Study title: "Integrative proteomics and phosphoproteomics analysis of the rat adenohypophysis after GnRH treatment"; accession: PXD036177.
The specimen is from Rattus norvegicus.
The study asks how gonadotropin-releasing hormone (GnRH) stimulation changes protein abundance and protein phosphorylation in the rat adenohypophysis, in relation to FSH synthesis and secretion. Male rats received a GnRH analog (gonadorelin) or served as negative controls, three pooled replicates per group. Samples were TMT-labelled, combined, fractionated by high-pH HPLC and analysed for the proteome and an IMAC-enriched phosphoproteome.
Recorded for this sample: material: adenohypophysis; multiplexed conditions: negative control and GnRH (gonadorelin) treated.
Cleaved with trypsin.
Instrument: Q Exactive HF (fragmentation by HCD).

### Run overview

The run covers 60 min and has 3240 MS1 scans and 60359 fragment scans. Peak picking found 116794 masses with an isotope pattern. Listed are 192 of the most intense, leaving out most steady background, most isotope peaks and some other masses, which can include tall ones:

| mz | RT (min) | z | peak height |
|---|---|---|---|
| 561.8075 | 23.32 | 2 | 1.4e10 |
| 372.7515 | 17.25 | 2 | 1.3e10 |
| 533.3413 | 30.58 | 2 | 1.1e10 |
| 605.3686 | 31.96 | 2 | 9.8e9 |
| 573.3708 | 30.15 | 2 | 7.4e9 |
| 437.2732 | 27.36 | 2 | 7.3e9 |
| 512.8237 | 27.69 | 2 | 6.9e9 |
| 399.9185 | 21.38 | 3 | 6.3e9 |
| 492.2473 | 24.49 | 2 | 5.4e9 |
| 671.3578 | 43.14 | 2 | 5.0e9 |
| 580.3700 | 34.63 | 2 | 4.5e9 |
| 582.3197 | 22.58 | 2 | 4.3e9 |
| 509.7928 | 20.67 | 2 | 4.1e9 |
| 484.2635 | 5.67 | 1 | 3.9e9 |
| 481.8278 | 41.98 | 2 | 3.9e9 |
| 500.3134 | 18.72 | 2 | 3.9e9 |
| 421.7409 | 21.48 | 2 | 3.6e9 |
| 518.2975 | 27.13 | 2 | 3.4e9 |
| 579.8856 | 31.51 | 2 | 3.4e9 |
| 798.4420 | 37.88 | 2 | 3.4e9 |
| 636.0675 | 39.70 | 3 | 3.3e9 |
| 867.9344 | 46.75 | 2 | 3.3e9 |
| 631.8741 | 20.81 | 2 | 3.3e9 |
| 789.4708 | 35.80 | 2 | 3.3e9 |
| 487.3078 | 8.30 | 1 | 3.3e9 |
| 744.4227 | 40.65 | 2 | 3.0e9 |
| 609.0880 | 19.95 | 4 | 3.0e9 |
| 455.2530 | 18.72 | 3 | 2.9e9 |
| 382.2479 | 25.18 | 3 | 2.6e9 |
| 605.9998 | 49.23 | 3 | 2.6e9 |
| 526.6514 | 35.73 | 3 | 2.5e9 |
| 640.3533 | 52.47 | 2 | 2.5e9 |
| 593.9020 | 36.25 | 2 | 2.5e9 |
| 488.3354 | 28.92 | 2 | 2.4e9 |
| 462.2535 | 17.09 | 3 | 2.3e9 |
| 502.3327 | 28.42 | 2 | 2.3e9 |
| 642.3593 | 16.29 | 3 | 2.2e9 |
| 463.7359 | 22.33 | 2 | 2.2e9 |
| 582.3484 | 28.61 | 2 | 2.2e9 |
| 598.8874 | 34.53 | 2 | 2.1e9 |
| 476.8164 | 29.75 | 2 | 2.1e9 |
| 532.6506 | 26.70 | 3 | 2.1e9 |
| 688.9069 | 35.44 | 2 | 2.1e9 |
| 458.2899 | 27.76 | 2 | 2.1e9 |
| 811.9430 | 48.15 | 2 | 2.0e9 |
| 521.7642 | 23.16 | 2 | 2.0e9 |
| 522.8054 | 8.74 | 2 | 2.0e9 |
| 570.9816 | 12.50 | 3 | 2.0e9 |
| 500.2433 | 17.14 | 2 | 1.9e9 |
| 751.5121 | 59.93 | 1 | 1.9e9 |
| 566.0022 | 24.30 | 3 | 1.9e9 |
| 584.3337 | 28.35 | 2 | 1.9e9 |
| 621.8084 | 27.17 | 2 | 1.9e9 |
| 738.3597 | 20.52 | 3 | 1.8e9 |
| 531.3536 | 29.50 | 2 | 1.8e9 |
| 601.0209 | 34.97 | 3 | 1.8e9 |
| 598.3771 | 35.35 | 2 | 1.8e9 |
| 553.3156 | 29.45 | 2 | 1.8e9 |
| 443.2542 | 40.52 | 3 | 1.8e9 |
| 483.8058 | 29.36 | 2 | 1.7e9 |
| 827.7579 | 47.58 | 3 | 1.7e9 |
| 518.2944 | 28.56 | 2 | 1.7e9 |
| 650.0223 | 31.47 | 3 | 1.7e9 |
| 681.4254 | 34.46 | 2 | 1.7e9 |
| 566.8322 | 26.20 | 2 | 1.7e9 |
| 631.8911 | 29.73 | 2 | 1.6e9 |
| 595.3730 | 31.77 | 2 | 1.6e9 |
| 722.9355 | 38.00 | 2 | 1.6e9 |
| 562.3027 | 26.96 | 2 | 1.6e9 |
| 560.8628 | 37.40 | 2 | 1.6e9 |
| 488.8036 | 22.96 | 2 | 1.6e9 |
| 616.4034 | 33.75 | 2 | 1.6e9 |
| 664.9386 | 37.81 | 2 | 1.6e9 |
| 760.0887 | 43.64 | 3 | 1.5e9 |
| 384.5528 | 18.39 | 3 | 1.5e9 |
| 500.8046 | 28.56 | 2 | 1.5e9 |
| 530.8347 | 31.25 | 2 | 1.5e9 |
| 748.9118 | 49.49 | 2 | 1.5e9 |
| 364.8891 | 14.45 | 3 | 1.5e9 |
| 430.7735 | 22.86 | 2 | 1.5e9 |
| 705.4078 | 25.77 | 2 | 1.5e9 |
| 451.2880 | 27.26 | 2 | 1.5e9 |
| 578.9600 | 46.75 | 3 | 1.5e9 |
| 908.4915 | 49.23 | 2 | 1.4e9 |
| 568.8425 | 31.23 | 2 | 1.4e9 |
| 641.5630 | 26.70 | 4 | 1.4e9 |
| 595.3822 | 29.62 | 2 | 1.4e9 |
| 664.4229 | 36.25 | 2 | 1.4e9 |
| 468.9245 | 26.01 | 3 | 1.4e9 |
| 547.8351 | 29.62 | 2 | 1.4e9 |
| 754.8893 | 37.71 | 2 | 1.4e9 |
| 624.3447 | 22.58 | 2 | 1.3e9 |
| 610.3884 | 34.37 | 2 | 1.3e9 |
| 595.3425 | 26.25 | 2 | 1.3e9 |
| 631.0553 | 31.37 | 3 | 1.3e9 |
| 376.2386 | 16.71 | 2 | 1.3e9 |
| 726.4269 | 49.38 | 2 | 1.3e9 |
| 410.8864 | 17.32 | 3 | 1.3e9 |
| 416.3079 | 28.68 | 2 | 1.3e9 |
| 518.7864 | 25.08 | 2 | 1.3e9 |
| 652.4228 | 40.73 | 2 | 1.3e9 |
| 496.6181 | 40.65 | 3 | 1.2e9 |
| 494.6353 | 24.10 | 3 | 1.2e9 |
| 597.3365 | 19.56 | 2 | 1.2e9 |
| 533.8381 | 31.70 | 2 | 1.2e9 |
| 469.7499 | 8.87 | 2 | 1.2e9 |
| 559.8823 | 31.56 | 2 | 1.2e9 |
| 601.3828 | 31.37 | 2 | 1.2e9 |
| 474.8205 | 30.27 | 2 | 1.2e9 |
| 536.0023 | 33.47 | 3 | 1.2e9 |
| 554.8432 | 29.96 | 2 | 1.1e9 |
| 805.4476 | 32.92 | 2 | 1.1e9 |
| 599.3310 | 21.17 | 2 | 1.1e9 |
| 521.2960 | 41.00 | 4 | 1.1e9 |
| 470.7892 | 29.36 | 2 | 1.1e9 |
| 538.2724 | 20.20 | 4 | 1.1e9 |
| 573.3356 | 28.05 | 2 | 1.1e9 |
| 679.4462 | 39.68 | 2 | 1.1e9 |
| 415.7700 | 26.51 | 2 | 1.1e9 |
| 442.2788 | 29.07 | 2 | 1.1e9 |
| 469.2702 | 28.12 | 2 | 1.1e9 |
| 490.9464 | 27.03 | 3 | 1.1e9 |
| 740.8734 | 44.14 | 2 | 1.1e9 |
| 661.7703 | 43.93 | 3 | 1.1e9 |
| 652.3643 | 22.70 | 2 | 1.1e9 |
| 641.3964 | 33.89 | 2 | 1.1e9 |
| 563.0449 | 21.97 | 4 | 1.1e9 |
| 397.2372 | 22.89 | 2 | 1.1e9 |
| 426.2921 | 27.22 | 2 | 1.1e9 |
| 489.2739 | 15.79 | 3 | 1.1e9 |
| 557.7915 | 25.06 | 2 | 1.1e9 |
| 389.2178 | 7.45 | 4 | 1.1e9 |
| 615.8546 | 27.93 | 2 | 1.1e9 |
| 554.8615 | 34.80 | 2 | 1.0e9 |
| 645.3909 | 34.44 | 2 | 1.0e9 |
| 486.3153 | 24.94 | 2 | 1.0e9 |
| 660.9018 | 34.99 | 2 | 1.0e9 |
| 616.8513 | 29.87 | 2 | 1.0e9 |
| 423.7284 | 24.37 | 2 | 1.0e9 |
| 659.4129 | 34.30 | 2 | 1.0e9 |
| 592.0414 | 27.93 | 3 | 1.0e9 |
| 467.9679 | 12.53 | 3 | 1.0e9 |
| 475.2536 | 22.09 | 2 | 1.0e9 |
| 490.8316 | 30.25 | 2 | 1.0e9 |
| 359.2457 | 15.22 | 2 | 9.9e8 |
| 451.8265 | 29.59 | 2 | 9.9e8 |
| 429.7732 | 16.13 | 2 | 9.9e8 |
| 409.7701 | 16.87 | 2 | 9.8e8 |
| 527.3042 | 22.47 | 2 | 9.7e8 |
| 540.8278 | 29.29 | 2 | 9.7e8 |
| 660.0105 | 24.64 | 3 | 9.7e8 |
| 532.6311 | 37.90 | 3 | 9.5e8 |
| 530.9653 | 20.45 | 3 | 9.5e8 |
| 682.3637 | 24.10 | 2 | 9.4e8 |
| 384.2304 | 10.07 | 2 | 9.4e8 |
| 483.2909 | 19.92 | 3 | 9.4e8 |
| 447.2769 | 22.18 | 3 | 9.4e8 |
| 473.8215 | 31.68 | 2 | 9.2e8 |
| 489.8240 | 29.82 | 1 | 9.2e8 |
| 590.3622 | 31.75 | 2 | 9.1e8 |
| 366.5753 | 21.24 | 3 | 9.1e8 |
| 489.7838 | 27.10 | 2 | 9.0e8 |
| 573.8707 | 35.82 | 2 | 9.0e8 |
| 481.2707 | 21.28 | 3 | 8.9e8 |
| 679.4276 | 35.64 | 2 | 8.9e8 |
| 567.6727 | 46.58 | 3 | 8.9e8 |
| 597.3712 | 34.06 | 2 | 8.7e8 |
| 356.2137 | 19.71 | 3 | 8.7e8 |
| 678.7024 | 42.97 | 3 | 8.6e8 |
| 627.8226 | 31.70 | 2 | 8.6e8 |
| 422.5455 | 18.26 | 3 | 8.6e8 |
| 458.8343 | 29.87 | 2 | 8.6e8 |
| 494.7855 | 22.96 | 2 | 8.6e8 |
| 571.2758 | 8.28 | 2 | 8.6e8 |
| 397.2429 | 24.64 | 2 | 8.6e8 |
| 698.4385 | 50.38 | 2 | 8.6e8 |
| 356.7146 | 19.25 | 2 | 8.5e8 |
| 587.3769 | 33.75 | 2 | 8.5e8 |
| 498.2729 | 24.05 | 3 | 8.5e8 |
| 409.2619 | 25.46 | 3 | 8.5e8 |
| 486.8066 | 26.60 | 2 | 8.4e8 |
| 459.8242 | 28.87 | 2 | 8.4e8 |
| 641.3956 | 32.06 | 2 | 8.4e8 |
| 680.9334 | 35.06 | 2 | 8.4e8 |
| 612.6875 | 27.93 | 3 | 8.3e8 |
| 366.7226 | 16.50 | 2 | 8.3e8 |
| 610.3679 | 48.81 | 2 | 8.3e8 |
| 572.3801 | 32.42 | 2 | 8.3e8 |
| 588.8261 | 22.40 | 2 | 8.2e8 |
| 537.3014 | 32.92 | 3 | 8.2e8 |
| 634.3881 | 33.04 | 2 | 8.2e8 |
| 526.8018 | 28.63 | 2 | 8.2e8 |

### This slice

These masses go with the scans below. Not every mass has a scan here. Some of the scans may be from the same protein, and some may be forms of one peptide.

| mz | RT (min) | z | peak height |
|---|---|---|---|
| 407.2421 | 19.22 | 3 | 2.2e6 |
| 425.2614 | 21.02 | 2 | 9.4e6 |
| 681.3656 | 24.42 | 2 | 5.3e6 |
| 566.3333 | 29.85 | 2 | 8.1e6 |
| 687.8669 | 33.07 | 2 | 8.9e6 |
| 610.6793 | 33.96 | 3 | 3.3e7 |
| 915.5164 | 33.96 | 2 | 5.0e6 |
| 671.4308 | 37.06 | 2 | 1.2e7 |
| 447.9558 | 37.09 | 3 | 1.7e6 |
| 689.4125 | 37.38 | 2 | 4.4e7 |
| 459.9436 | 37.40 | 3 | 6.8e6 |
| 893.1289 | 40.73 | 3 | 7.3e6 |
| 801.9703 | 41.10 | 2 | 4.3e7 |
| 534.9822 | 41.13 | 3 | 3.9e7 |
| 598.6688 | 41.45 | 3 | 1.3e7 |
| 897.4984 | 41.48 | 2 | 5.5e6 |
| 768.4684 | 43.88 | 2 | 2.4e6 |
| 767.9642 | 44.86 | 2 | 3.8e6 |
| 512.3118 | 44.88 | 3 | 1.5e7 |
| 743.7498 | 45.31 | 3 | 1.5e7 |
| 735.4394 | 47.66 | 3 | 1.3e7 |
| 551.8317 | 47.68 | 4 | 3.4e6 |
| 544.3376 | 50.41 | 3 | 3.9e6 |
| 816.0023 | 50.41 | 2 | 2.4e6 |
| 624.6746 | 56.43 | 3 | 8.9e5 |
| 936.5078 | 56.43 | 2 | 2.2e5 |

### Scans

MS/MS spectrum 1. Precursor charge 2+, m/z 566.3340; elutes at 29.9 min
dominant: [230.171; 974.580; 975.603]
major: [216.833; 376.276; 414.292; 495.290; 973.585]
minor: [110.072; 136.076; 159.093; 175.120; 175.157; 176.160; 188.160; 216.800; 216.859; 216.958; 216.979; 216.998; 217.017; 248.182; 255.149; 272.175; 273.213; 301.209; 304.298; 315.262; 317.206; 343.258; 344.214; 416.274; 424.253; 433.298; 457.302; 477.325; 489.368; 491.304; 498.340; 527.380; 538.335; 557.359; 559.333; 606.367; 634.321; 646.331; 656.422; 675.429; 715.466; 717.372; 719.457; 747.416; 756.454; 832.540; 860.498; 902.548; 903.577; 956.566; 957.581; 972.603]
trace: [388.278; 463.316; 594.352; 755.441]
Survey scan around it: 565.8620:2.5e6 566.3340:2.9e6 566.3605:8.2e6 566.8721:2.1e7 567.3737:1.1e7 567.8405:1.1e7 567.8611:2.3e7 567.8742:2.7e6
Putative peptide: [TMT6plex]-STTDLLPR (confidence 90%)
Labelled peaks: whole tag at 230.17, b4 at 634.32, y4 at 498.34, y1 at 175.12, y2-NH3 at 255.15, b1 at 317.21, b5 at 747.42, y2 at 272.18, b6 at 860.50, a3 at 491.30

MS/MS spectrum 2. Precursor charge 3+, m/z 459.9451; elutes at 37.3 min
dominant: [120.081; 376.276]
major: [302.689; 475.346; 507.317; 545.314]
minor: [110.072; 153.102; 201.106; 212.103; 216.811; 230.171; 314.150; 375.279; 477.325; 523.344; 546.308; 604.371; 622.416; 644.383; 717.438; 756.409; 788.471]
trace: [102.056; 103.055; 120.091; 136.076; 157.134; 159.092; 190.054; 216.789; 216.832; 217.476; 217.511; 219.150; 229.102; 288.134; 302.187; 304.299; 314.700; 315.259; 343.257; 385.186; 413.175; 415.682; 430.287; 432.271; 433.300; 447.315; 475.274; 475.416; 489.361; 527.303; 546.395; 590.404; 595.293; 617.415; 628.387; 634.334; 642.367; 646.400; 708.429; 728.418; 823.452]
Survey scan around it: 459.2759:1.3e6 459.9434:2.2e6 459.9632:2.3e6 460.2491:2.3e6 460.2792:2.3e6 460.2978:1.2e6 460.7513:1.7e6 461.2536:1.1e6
Putative peptide: [TMT6plex]-ISDPNFVK[TMT6plex] (confidence 99%)
Labelled peaks: y1 at 376.28, Imm-F at 120.08, b3 at 545.31, y2 at 475.35, whole tag at 230.17, b5 at 756.41, y3 at 622.42, internal PN at 212.10, b4 at 642.37, a5 at 728.42, b2 at 430.29, b1 at 343.26, a1 at 315.26, b3-H2O at 527.30

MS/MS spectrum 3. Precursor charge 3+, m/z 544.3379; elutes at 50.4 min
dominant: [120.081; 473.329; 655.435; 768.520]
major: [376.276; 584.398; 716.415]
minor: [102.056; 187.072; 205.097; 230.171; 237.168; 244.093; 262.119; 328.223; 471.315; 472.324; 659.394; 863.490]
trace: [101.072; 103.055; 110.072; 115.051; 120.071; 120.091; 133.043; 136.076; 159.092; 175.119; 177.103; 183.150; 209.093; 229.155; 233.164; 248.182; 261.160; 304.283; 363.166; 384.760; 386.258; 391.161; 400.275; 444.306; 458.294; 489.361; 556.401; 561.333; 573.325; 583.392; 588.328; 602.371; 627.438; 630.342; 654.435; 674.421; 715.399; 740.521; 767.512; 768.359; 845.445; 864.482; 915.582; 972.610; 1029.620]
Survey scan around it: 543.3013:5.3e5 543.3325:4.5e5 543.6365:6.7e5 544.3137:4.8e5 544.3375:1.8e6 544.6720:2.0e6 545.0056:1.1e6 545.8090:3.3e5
Putative peptide: [TMT6plex]-GLALALFGGEPK[TMT6plex] (confidence 99%)
Labelled peaks: y2 at 473.33, Imm-F at 120.08, b5 at 655.44, b6 at 768.52, b4 at 584.40, y5 at 716.42, y1 at 376.28, y2++ at 237.17, whole tag at 230.17, b3 at 471.32, y4 at 659.39, internal FGG at 262.12, internal FG at 205.10, y6 at 863.49, Imm-E at 102.06, internal GE at 187.07, internal GGE at 244.09, b7 at 915.58, b2 at 400.28, a6 at 740.52, internal GG at 115.05, internal FGGE at 391.16, a5 at 627.44, y3 at 602.37, internal LF-CO at 233.16, internal LF at 261.16, b8 at 972.61, internal FG-CO at 177.10, a4 at 556.40

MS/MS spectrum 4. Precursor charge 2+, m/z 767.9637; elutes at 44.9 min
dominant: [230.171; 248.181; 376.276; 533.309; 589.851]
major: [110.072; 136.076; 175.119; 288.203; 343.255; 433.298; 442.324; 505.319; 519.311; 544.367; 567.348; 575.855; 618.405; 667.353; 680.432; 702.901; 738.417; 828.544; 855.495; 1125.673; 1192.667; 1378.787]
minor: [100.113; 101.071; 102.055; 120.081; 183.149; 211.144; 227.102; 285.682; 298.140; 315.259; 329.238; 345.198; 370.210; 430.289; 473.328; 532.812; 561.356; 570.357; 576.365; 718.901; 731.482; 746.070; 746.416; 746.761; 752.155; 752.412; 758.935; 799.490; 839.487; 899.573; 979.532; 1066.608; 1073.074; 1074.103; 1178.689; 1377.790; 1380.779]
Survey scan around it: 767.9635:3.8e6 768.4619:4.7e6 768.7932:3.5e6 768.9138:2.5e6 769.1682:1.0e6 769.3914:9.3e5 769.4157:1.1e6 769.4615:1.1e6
Putative peptide: [TMT6plex]-ISHLPLVEELR (confidence 99%)
Labelled peaks: whole tag at 230.17, y7 at 855.50, Imm-H at 110.07, y1 at 175.12, b4 at 680.43, b1 at 343.26, y2 at 288.20, b3 at 567.35, y10 at 1192.67, a1 at 315.26, b2 at 430.29, Imm-E at 102.06

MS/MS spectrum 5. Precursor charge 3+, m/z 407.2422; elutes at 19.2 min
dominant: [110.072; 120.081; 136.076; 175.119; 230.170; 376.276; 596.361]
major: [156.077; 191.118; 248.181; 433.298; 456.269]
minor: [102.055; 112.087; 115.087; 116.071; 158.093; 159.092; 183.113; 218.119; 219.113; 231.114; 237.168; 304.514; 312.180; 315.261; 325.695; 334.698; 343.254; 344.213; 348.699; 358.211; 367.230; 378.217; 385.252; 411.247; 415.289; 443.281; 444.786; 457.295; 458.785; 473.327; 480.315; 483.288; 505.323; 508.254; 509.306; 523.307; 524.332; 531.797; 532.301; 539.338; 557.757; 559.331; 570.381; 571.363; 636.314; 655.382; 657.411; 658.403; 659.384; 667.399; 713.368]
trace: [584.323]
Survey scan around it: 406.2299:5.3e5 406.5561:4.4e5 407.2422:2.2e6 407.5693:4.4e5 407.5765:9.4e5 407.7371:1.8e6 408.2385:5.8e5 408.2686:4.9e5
Putative peptide: [TMT6plex]-ITN[Deamidated]HIHVR (confidence 95%)
Labelled peaks: Imm-H at 110.07, y1 at 175.12, whole tag at 230.17, y3 at 411.25, b1 at 343.25, Imm-R-NH3 at 112.09, b3 at 559.33, y1-NH3 at 158.09, b7++ at 523.31, y4 at 524.33, b4++ at 348.70, a1 at 315.26

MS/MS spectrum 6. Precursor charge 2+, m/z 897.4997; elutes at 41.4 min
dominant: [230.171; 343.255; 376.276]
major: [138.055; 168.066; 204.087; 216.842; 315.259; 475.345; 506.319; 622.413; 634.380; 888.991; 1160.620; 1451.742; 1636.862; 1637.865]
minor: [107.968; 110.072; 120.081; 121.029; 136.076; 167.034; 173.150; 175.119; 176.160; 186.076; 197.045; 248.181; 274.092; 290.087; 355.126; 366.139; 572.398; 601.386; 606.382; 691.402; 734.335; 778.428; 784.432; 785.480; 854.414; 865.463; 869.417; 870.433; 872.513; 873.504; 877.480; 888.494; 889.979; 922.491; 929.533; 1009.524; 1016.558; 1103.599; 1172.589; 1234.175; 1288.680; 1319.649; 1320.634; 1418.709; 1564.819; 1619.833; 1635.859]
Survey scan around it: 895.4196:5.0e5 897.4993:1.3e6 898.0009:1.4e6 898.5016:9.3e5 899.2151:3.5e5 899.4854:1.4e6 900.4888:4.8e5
Putative peptide: [TMT6plex]-IYQGSSGSYFVK[TMT6plex] (confidence 99%)
Labelled peaks: whole tag at 230.17, y1 at 376.28, b1 at 343.26, a1 at 315.26, b2 at 506.32, y11 at 1451.74, y9 at 1160.62, y2 at 475.35, prec-NH3++ at 888.99, b3 at 634.38, y3 at 622.41, b10 at 1319.65, prec-H2O++ at 888.49, b11 at 1418.71, y10 at 1288.68, b9 at 1172.59, Imm-Y at 136.08, y7 at 1016.56, b6 at 865.46, Imm-F at 120.08, b5 at 778.43, b4 at 691.40, y6 at 929.53, y8 at 1103.60, b8 at 1009.52, y4 at 785.48, b7 at 922.49, y5 at 872.51, a3 at 606.38

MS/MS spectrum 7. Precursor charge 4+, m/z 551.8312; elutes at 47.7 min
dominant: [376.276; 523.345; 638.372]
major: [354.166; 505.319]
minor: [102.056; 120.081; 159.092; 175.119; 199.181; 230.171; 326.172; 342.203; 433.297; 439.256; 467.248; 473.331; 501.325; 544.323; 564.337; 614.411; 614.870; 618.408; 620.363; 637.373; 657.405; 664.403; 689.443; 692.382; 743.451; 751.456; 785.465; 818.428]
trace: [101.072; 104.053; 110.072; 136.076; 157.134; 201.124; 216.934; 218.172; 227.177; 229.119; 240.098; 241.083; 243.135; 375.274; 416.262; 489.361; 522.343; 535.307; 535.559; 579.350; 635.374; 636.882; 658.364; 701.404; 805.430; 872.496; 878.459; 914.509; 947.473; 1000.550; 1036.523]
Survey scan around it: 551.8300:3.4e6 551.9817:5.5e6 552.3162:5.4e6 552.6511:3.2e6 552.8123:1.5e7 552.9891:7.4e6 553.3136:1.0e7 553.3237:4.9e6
Putative peptide: [TMT6plex]-K[TMT6plex]IGEAEAAVIEAMGK[TMT6plex] (confidence 99%)
Labelled peaks: y1 at 376.28, y2 at 433.30, whole tag at 230.17, b9++ at 664.40, b8++ at 614.87, y6++ at 439.26, Imm-E at 102.06, internal VIE at 342.20, b11++ at 785.47, y3 at 564.34, Imm-M at 104.05, b7++ at 579.35, y4 at 635.37

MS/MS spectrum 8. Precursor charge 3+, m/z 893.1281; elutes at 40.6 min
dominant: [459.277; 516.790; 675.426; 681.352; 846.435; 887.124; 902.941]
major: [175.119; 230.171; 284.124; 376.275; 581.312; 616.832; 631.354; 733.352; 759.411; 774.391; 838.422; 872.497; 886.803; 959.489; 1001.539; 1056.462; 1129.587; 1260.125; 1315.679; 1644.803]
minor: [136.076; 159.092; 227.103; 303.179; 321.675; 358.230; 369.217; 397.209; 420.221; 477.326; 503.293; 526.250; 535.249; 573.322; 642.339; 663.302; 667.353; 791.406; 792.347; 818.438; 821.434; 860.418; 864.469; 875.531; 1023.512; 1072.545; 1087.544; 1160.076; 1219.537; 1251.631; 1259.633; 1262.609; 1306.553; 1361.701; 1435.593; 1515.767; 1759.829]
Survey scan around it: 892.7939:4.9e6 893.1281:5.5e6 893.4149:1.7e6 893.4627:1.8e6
Putative peptide: no peptide assigned

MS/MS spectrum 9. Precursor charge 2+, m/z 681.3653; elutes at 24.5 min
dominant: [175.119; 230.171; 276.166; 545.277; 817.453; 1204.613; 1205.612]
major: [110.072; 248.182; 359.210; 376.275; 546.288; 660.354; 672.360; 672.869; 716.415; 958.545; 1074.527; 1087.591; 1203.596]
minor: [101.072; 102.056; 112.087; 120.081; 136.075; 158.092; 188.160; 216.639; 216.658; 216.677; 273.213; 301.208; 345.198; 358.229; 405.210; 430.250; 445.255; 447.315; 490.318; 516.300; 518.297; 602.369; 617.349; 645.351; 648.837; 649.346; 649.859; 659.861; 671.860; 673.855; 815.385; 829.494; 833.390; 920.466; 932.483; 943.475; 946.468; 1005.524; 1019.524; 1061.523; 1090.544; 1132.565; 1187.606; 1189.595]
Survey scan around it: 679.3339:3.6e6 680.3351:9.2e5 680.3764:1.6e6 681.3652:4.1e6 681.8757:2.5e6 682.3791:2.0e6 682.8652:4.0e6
Putative peptide: [TMT6plex]-AEDSGGSLGALR (confidence 99%)
Labelled peaks: whole tag at 230.17, y1 at 175.12, b3 at 545.28, y9 at 817.45, prec-H2O++ at 672.36, b10 at 1074.53, y1-NH3 at 158.09, b11 at 1187.61, y10 at 932.48, b7 at 833.39, Imm-R-NH3 at 112.09, b1 at 301.21, b8 at 946.47, b2 at 430.25, a1 at 273.21, Imm-E at 102.06, y11 at 1061.52

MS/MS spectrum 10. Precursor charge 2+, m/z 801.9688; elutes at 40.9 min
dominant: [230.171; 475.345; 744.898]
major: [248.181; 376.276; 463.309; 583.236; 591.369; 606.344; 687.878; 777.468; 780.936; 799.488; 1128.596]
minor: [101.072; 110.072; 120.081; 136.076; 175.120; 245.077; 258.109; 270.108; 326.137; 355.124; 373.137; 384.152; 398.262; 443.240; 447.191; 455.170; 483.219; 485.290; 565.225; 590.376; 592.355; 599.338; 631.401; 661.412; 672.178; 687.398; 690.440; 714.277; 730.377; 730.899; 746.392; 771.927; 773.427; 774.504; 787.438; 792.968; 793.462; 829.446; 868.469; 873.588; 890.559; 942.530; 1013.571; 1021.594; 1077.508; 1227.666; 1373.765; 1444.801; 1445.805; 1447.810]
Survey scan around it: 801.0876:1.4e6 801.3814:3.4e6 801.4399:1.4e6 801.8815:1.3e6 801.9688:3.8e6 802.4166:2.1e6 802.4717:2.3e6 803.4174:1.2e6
Putative peptide: [TMT6plex]-PASNMVIADVK[TMT6plex] (confidence 99%)
Labelled peaks: whole tag at 230.17, y2 at 475.35, y1 at 376.28, b9 at 1128.60, b6 at 829.45, y4 at 661.41, b7 at 942.53, prec-NH3++ at 793.46, b5 at 730.38, b2 at 398.26, y3 at 590.38, b3 at 485.29, b4 at 599.34, prec-H2O++ at 792.97, b10 at 1227.67, b8 at 1013.57

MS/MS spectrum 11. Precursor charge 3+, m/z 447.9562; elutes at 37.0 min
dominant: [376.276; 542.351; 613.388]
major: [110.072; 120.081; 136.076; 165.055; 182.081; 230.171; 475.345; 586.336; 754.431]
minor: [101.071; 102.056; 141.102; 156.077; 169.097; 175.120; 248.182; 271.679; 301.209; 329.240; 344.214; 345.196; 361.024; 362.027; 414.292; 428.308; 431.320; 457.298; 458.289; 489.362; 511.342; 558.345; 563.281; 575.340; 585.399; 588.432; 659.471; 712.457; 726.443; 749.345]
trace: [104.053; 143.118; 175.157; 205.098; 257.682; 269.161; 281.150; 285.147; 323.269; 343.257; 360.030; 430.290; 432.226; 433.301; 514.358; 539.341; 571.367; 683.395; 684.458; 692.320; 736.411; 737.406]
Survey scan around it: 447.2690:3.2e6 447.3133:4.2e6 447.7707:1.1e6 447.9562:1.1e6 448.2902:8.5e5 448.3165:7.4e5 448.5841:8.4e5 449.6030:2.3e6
Putative peptide: [TMT6plex]-NLQ[Deamidated]PAIVK[TMT6plex] (confidence 90%); [TMT6plex]-N[Deamidated]LQPAIVK[TMT6plex] (confidence 5%)
The peaks do not settle the modification site.
Labelled peaks for the leading candidate: y1 at 376.28, y2 at 475.35, whole tag at 230.17, b3 at 586.34, b5 at 754.43, b2 at 457.30, y3 at 588.43, a3 at 558.35, b1 at 344.21, y4 at 659.47, b4 at 683.40, b5-NH3 at 737.41

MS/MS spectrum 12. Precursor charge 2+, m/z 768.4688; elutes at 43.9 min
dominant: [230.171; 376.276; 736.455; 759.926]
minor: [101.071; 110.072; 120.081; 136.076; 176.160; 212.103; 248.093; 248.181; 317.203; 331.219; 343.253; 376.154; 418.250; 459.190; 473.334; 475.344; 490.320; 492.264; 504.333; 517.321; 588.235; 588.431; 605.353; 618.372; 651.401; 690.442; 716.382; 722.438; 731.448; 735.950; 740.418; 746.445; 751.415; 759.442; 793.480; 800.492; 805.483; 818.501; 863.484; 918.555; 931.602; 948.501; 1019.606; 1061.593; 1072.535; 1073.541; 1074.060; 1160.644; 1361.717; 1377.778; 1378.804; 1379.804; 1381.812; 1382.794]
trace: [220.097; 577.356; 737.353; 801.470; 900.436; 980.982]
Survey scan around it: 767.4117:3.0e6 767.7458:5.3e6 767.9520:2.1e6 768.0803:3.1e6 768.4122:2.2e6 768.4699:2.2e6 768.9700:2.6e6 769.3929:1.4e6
Putative peptide: [TMT6plex]-TSSLLAC[Carbamidomethyl]VVK[TMT6plex] (confidence 98%)
Labelled peaks: y1 at 376.28, whole tag at 230.17, y5 at 805.48, b4 at 618.37, b1 at 331.22, y2 at 475.34, b2 at 418.25, b9 at 1160.64, y6 at 918.56, b5 at 731.45, b8 at 1061.59

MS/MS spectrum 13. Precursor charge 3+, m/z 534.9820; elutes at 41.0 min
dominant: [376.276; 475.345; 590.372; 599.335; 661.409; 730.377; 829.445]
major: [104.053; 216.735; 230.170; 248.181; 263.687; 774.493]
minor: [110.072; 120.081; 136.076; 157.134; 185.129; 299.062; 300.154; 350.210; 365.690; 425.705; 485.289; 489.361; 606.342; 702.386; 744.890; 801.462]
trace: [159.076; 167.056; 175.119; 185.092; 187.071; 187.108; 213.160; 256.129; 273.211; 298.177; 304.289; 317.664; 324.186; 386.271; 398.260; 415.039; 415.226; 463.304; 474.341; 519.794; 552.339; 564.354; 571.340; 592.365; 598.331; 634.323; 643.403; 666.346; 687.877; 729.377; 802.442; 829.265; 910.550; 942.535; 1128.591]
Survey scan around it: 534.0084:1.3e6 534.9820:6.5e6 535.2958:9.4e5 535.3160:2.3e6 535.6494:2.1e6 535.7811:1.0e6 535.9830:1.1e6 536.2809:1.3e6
The same neutral mass as scan 10, at another charge and at about the same time. Recurring here: that scan's b5, b6, b7, b9, y1, y2, y3 and y4.
Putative peptide: [TMT6plex]-PASNMVIADVK[TMT6plex] (confidence 99%)
Labelled peaks: b5 at 730.38, b4 at 599.34, y1 at 376.28, b6 at 829.45, y4 at 661.41, y2 at 475.35, y3 at 590.37, Imm-M at 104.05, y5 at 774.49, whole tag at 230.17, a5 at 702.39, internal IAD at 300.15, internal IA-CO at 157.13, internal IA at 185.13, b3 at 485.29, b2 at 398.26, b9 at 1128.59, b7 at 942.54, a4 at 571.34, internal AS at 159.08, internal AD at 187.07, y4-H2O at 643.40, internal VI at 213.16

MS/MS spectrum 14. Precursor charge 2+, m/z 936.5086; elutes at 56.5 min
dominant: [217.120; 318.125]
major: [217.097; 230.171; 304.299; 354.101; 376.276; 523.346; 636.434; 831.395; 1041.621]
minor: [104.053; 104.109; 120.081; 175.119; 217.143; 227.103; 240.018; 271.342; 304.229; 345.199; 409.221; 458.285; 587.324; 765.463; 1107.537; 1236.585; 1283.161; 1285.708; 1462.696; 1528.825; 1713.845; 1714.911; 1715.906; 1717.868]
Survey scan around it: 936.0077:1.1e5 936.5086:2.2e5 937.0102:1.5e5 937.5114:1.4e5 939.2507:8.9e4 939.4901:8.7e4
Putative peptide: [TMT6plex]-DLEEDLYELFK[TMT6plex] (confidence 99%)
Labelled peaks: y1 at 376.28, whole tag at 230.17, b5 at 831.40, y2 at 523.35, y6 at 1041.62, y3 at 636.43, y4 at 765.46, b3 at 587.32, y8 at 1285.71, b8 at 1236.59, Imm-F at 120.08, b1 at 345.20, b2 at 458.29, b7 at 1107.54

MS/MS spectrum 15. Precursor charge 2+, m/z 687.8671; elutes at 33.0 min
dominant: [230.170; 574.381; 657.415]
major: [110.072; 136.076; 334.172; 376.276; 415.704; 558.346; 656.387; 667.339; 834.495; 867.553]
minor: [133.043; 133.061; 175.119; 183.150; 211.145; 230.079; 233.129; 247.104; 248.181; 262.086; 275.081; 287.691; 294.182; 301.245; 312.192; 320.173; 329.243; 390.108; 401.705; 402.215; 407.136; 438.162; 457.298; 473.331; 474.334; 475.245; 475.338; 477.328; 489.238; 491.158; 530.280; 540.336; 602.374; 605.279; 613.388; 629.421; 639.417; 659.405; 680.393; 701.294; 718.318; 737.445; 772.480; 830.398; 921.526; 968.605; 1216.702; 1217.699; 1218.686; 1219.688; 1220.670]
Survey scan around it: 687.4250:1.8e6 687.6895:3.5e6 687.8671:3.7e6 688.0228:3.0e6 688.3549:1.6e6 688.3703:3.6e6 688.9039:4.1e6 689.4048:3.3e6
Putative peptide: [TMT6plex]-VQTVPLTC[Carbamidomethyl]NN (confidence 99%)
Labelled peaks: b4 at 657.42, whole tag at 230.17, b3 at 558.35, b6 at 867.55, a4 at 629.42, y6 at 718.32, y3-NH3 at 390.11, y2 at 247.10, b2 at 457.30, Imm-C(cam) at 133.04, b1 at 329.24, y4-NH3 at 491.16, y2-NH3 at 230.08, y6-NH3 at 701.29, y3 at 407.14, b7 at 968.61, internal PLT-H2O at 294.18, b5-NH3 at 737.45, internal PLT at 312.19, b3-H2O at 540.34, y1 at 133.06, a1 at 301.25

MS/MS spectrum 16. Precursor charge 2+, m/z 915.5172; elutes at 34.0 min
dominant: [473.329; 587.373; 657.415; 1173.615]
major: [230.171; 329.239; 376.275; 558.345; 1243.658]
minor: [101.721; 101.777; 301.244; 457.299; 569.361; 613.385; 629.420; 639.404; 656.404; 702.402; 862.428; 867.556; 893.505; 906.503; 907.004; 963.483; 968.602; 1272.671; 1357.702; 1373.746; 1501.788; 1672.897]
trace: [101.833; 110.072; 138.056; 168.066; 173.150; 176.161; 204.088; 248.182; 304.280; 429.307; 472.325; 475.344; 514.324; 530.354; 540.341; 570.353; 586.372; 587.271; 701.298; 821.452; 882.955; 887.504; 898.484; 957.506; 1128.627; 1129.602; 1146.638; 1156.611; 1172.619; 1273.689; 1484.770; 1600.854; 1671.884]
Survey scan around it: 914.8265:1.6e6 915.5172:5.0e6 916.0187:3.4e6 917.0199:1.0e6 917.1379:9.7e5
Relative to scan 15, the neutral mass is about 455.30 Da heavier. Recurring here: scan 15's b1, b2, b3, b4, b6 and b7. Shifted by that mass: that scan's y2 to 702.40 (y4 here), y3 to 862.43 (y5 here), y6 to 1173.62 (y8 here).
Putative peptide: [TMT6plex]-VQTVPLTC[Carbamidomethyl]N[Deamidated]NPK[TMT6plex] (confidence 99%)
Labelled peaks: y3 at 587.37, b4 at 657.42, y2 at 473.33, y8 at 1173.62, b3 at 558.35, b9 at 1243.66, whole tag at 230.17, y1 at 376.28, b1 at 329.24, b2 at 457.30, prec-NH3++ at 907.00, a4 at 629.42, b4-H2O at 639.40, b10 at 1357.70, a1 at 301.24, prec-H2O++ at 906.50, y4 at 702.40, y6 at 963.48, y11 at 1501.79, y3-H2O at 569.36, b6 at 867.56, b7 at 968.60, y10 at 1373.75, y5 at 862.43, y9 at 1272.67, a3 at 530.35, b8 at 1128.63, b3-H2O at 540.34, y11-NH3 at 1484.77, y3-NH3 at 570.35, internal PLTC[Carbamidomethyl]N[Deamidated]N at 701.30, a2 at 429.31

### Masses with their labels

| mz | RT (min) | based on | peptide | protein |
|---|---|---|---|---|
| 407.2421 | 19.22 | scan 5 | [TMT6plex]-ITN[Deamidated]HIHVR | Mcm2 |
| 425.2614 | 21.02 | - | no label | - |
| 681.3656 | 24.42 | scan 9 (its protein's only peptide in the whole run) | [TMT6plex]-AEDSGGSLGALR | Rasal1 (rests on one peptide) |
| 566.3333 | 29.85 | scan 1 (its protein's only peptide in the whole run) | [TMT6plex]-STTDLLPR | Prkd2 (rests on one peptide) |
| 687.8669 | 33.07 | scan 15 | [TMT6plex]-VQTVPLTC[Carbamidomethyl]NN | A1i3 (or a close relative) |
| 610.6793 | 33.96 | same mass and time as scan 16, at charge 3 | [TMT6plex]-VQTVPLTC[Carbamidomethyl]N[Deamidated]NPK[TMT6plex] | A1i3 (or a close relative) |
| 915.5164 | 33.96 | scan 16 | [TMT6plex]-VQTVPLTC[Carbamidomethyl]N[Deamidated]NPK[TMT6plex] | A1i3 (or a close relative) |
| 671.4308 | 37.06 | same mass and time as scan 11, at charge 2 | [TMT6plex]-NLQ[Deamidated]PAIVK[TMT6plex] (site uncertain) | A1i3 (or a close relative) |
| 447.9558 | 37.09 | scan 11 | [TMT6plex]-NLQ[Deamidated]PAIVK[TMT6plex] (site uncertain) | A1i3 (or a close relative) |
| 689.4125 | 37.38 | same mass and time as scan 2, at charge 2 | [TMT6plex]-ISDPNFVK[TMT6plex] | Pi4k2a |
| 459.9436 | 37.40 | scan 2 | [TMT6plex]-ISDPNFVK[TMT6plex] | Pi4k2a |
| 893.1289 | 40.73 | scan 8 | no label | - |
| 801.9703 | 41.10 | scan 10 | [TMT6plex]-PASNMVIADVK[TMT6plex] | A1i3 (or a close relative) |
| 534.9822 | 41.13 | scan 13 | [TMT6plex]-PASNMVIADVK[TMT6plex] | A1i3 (or a close relative) |
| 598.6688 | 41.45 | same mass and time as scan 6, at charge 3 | [TMT6plex]-IYQGSSGSYFVK[TMT6plex] | Pi4k2a |
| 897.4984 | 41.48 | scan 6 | [TMT6plex]-IYQGSSGSYFVK[TMT6plex] | Pi4k2a |
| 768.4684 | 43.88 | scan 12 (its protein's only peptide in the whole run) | [TMT6plex]-TSSLLAC[Carbamidomethyl]VVK[TMT6plex] | Sec31b (rests on one peptide) |
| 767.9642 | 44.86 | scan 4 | [TMT6plex]-ISHLPLVEELR | Mcm2 |
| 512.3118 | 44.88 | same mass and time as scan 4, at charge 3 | [TMT6plex]-ISHLPLVEELR | Mcm2 |
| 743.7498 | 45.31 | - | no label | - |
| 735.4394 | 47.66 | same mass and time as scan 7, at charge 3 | [TMT6plex]-K[TMT6plex]IGEAEAAVIEAMGK[TMT6plex] | Flot2 |
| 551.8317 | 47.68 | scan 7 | [TMT6plex]-K[TMT6plex]IGEAEAAVIEAMGK[TMT6plex] | Flot2 |
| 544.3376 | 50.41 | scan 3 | [TMT6plex]-GLALALFGGEPK[TMT6plex] | Mcm2 |
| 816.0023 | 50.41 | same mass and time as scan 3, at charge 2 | [TMT6plex]-GLALALFGGEPK[TMT6plex] | Mcm2 |
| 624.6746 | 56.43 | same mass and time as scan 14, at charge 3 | [TMT6plex]-DLEEDLYELFK[TMT6plex] | Pi4k2a |
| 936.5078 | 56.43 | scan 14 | [TMT6plex]-DLEEDLYELFK[TMT6plex] | Pi4k2a |

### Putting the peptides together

- Scans 2, 6 and 14: 3 peptides of Phosphatidylinositol 4-kinase type 2-alpha (Pi4k2a, Q99M64). These scans cover residues 129-140 and 387-405 of its 478 residues.
- Scans 3, 4 and 5: 3 peptides of DNA replication licensing factor MCM2 (Mcm2, D3ZP96). These scans cover residues 278-296 and 495-506 of its 905 residues.
- Scans 10, 11, 13, 15 and 16: 4 peptides of Alpha-1-inhibitor 3 (A1i3, P14046). These scans cover residues 1348-1359, 1377-1387 and 1444-1451 of its 1477 residues. Each could also come from a close relative.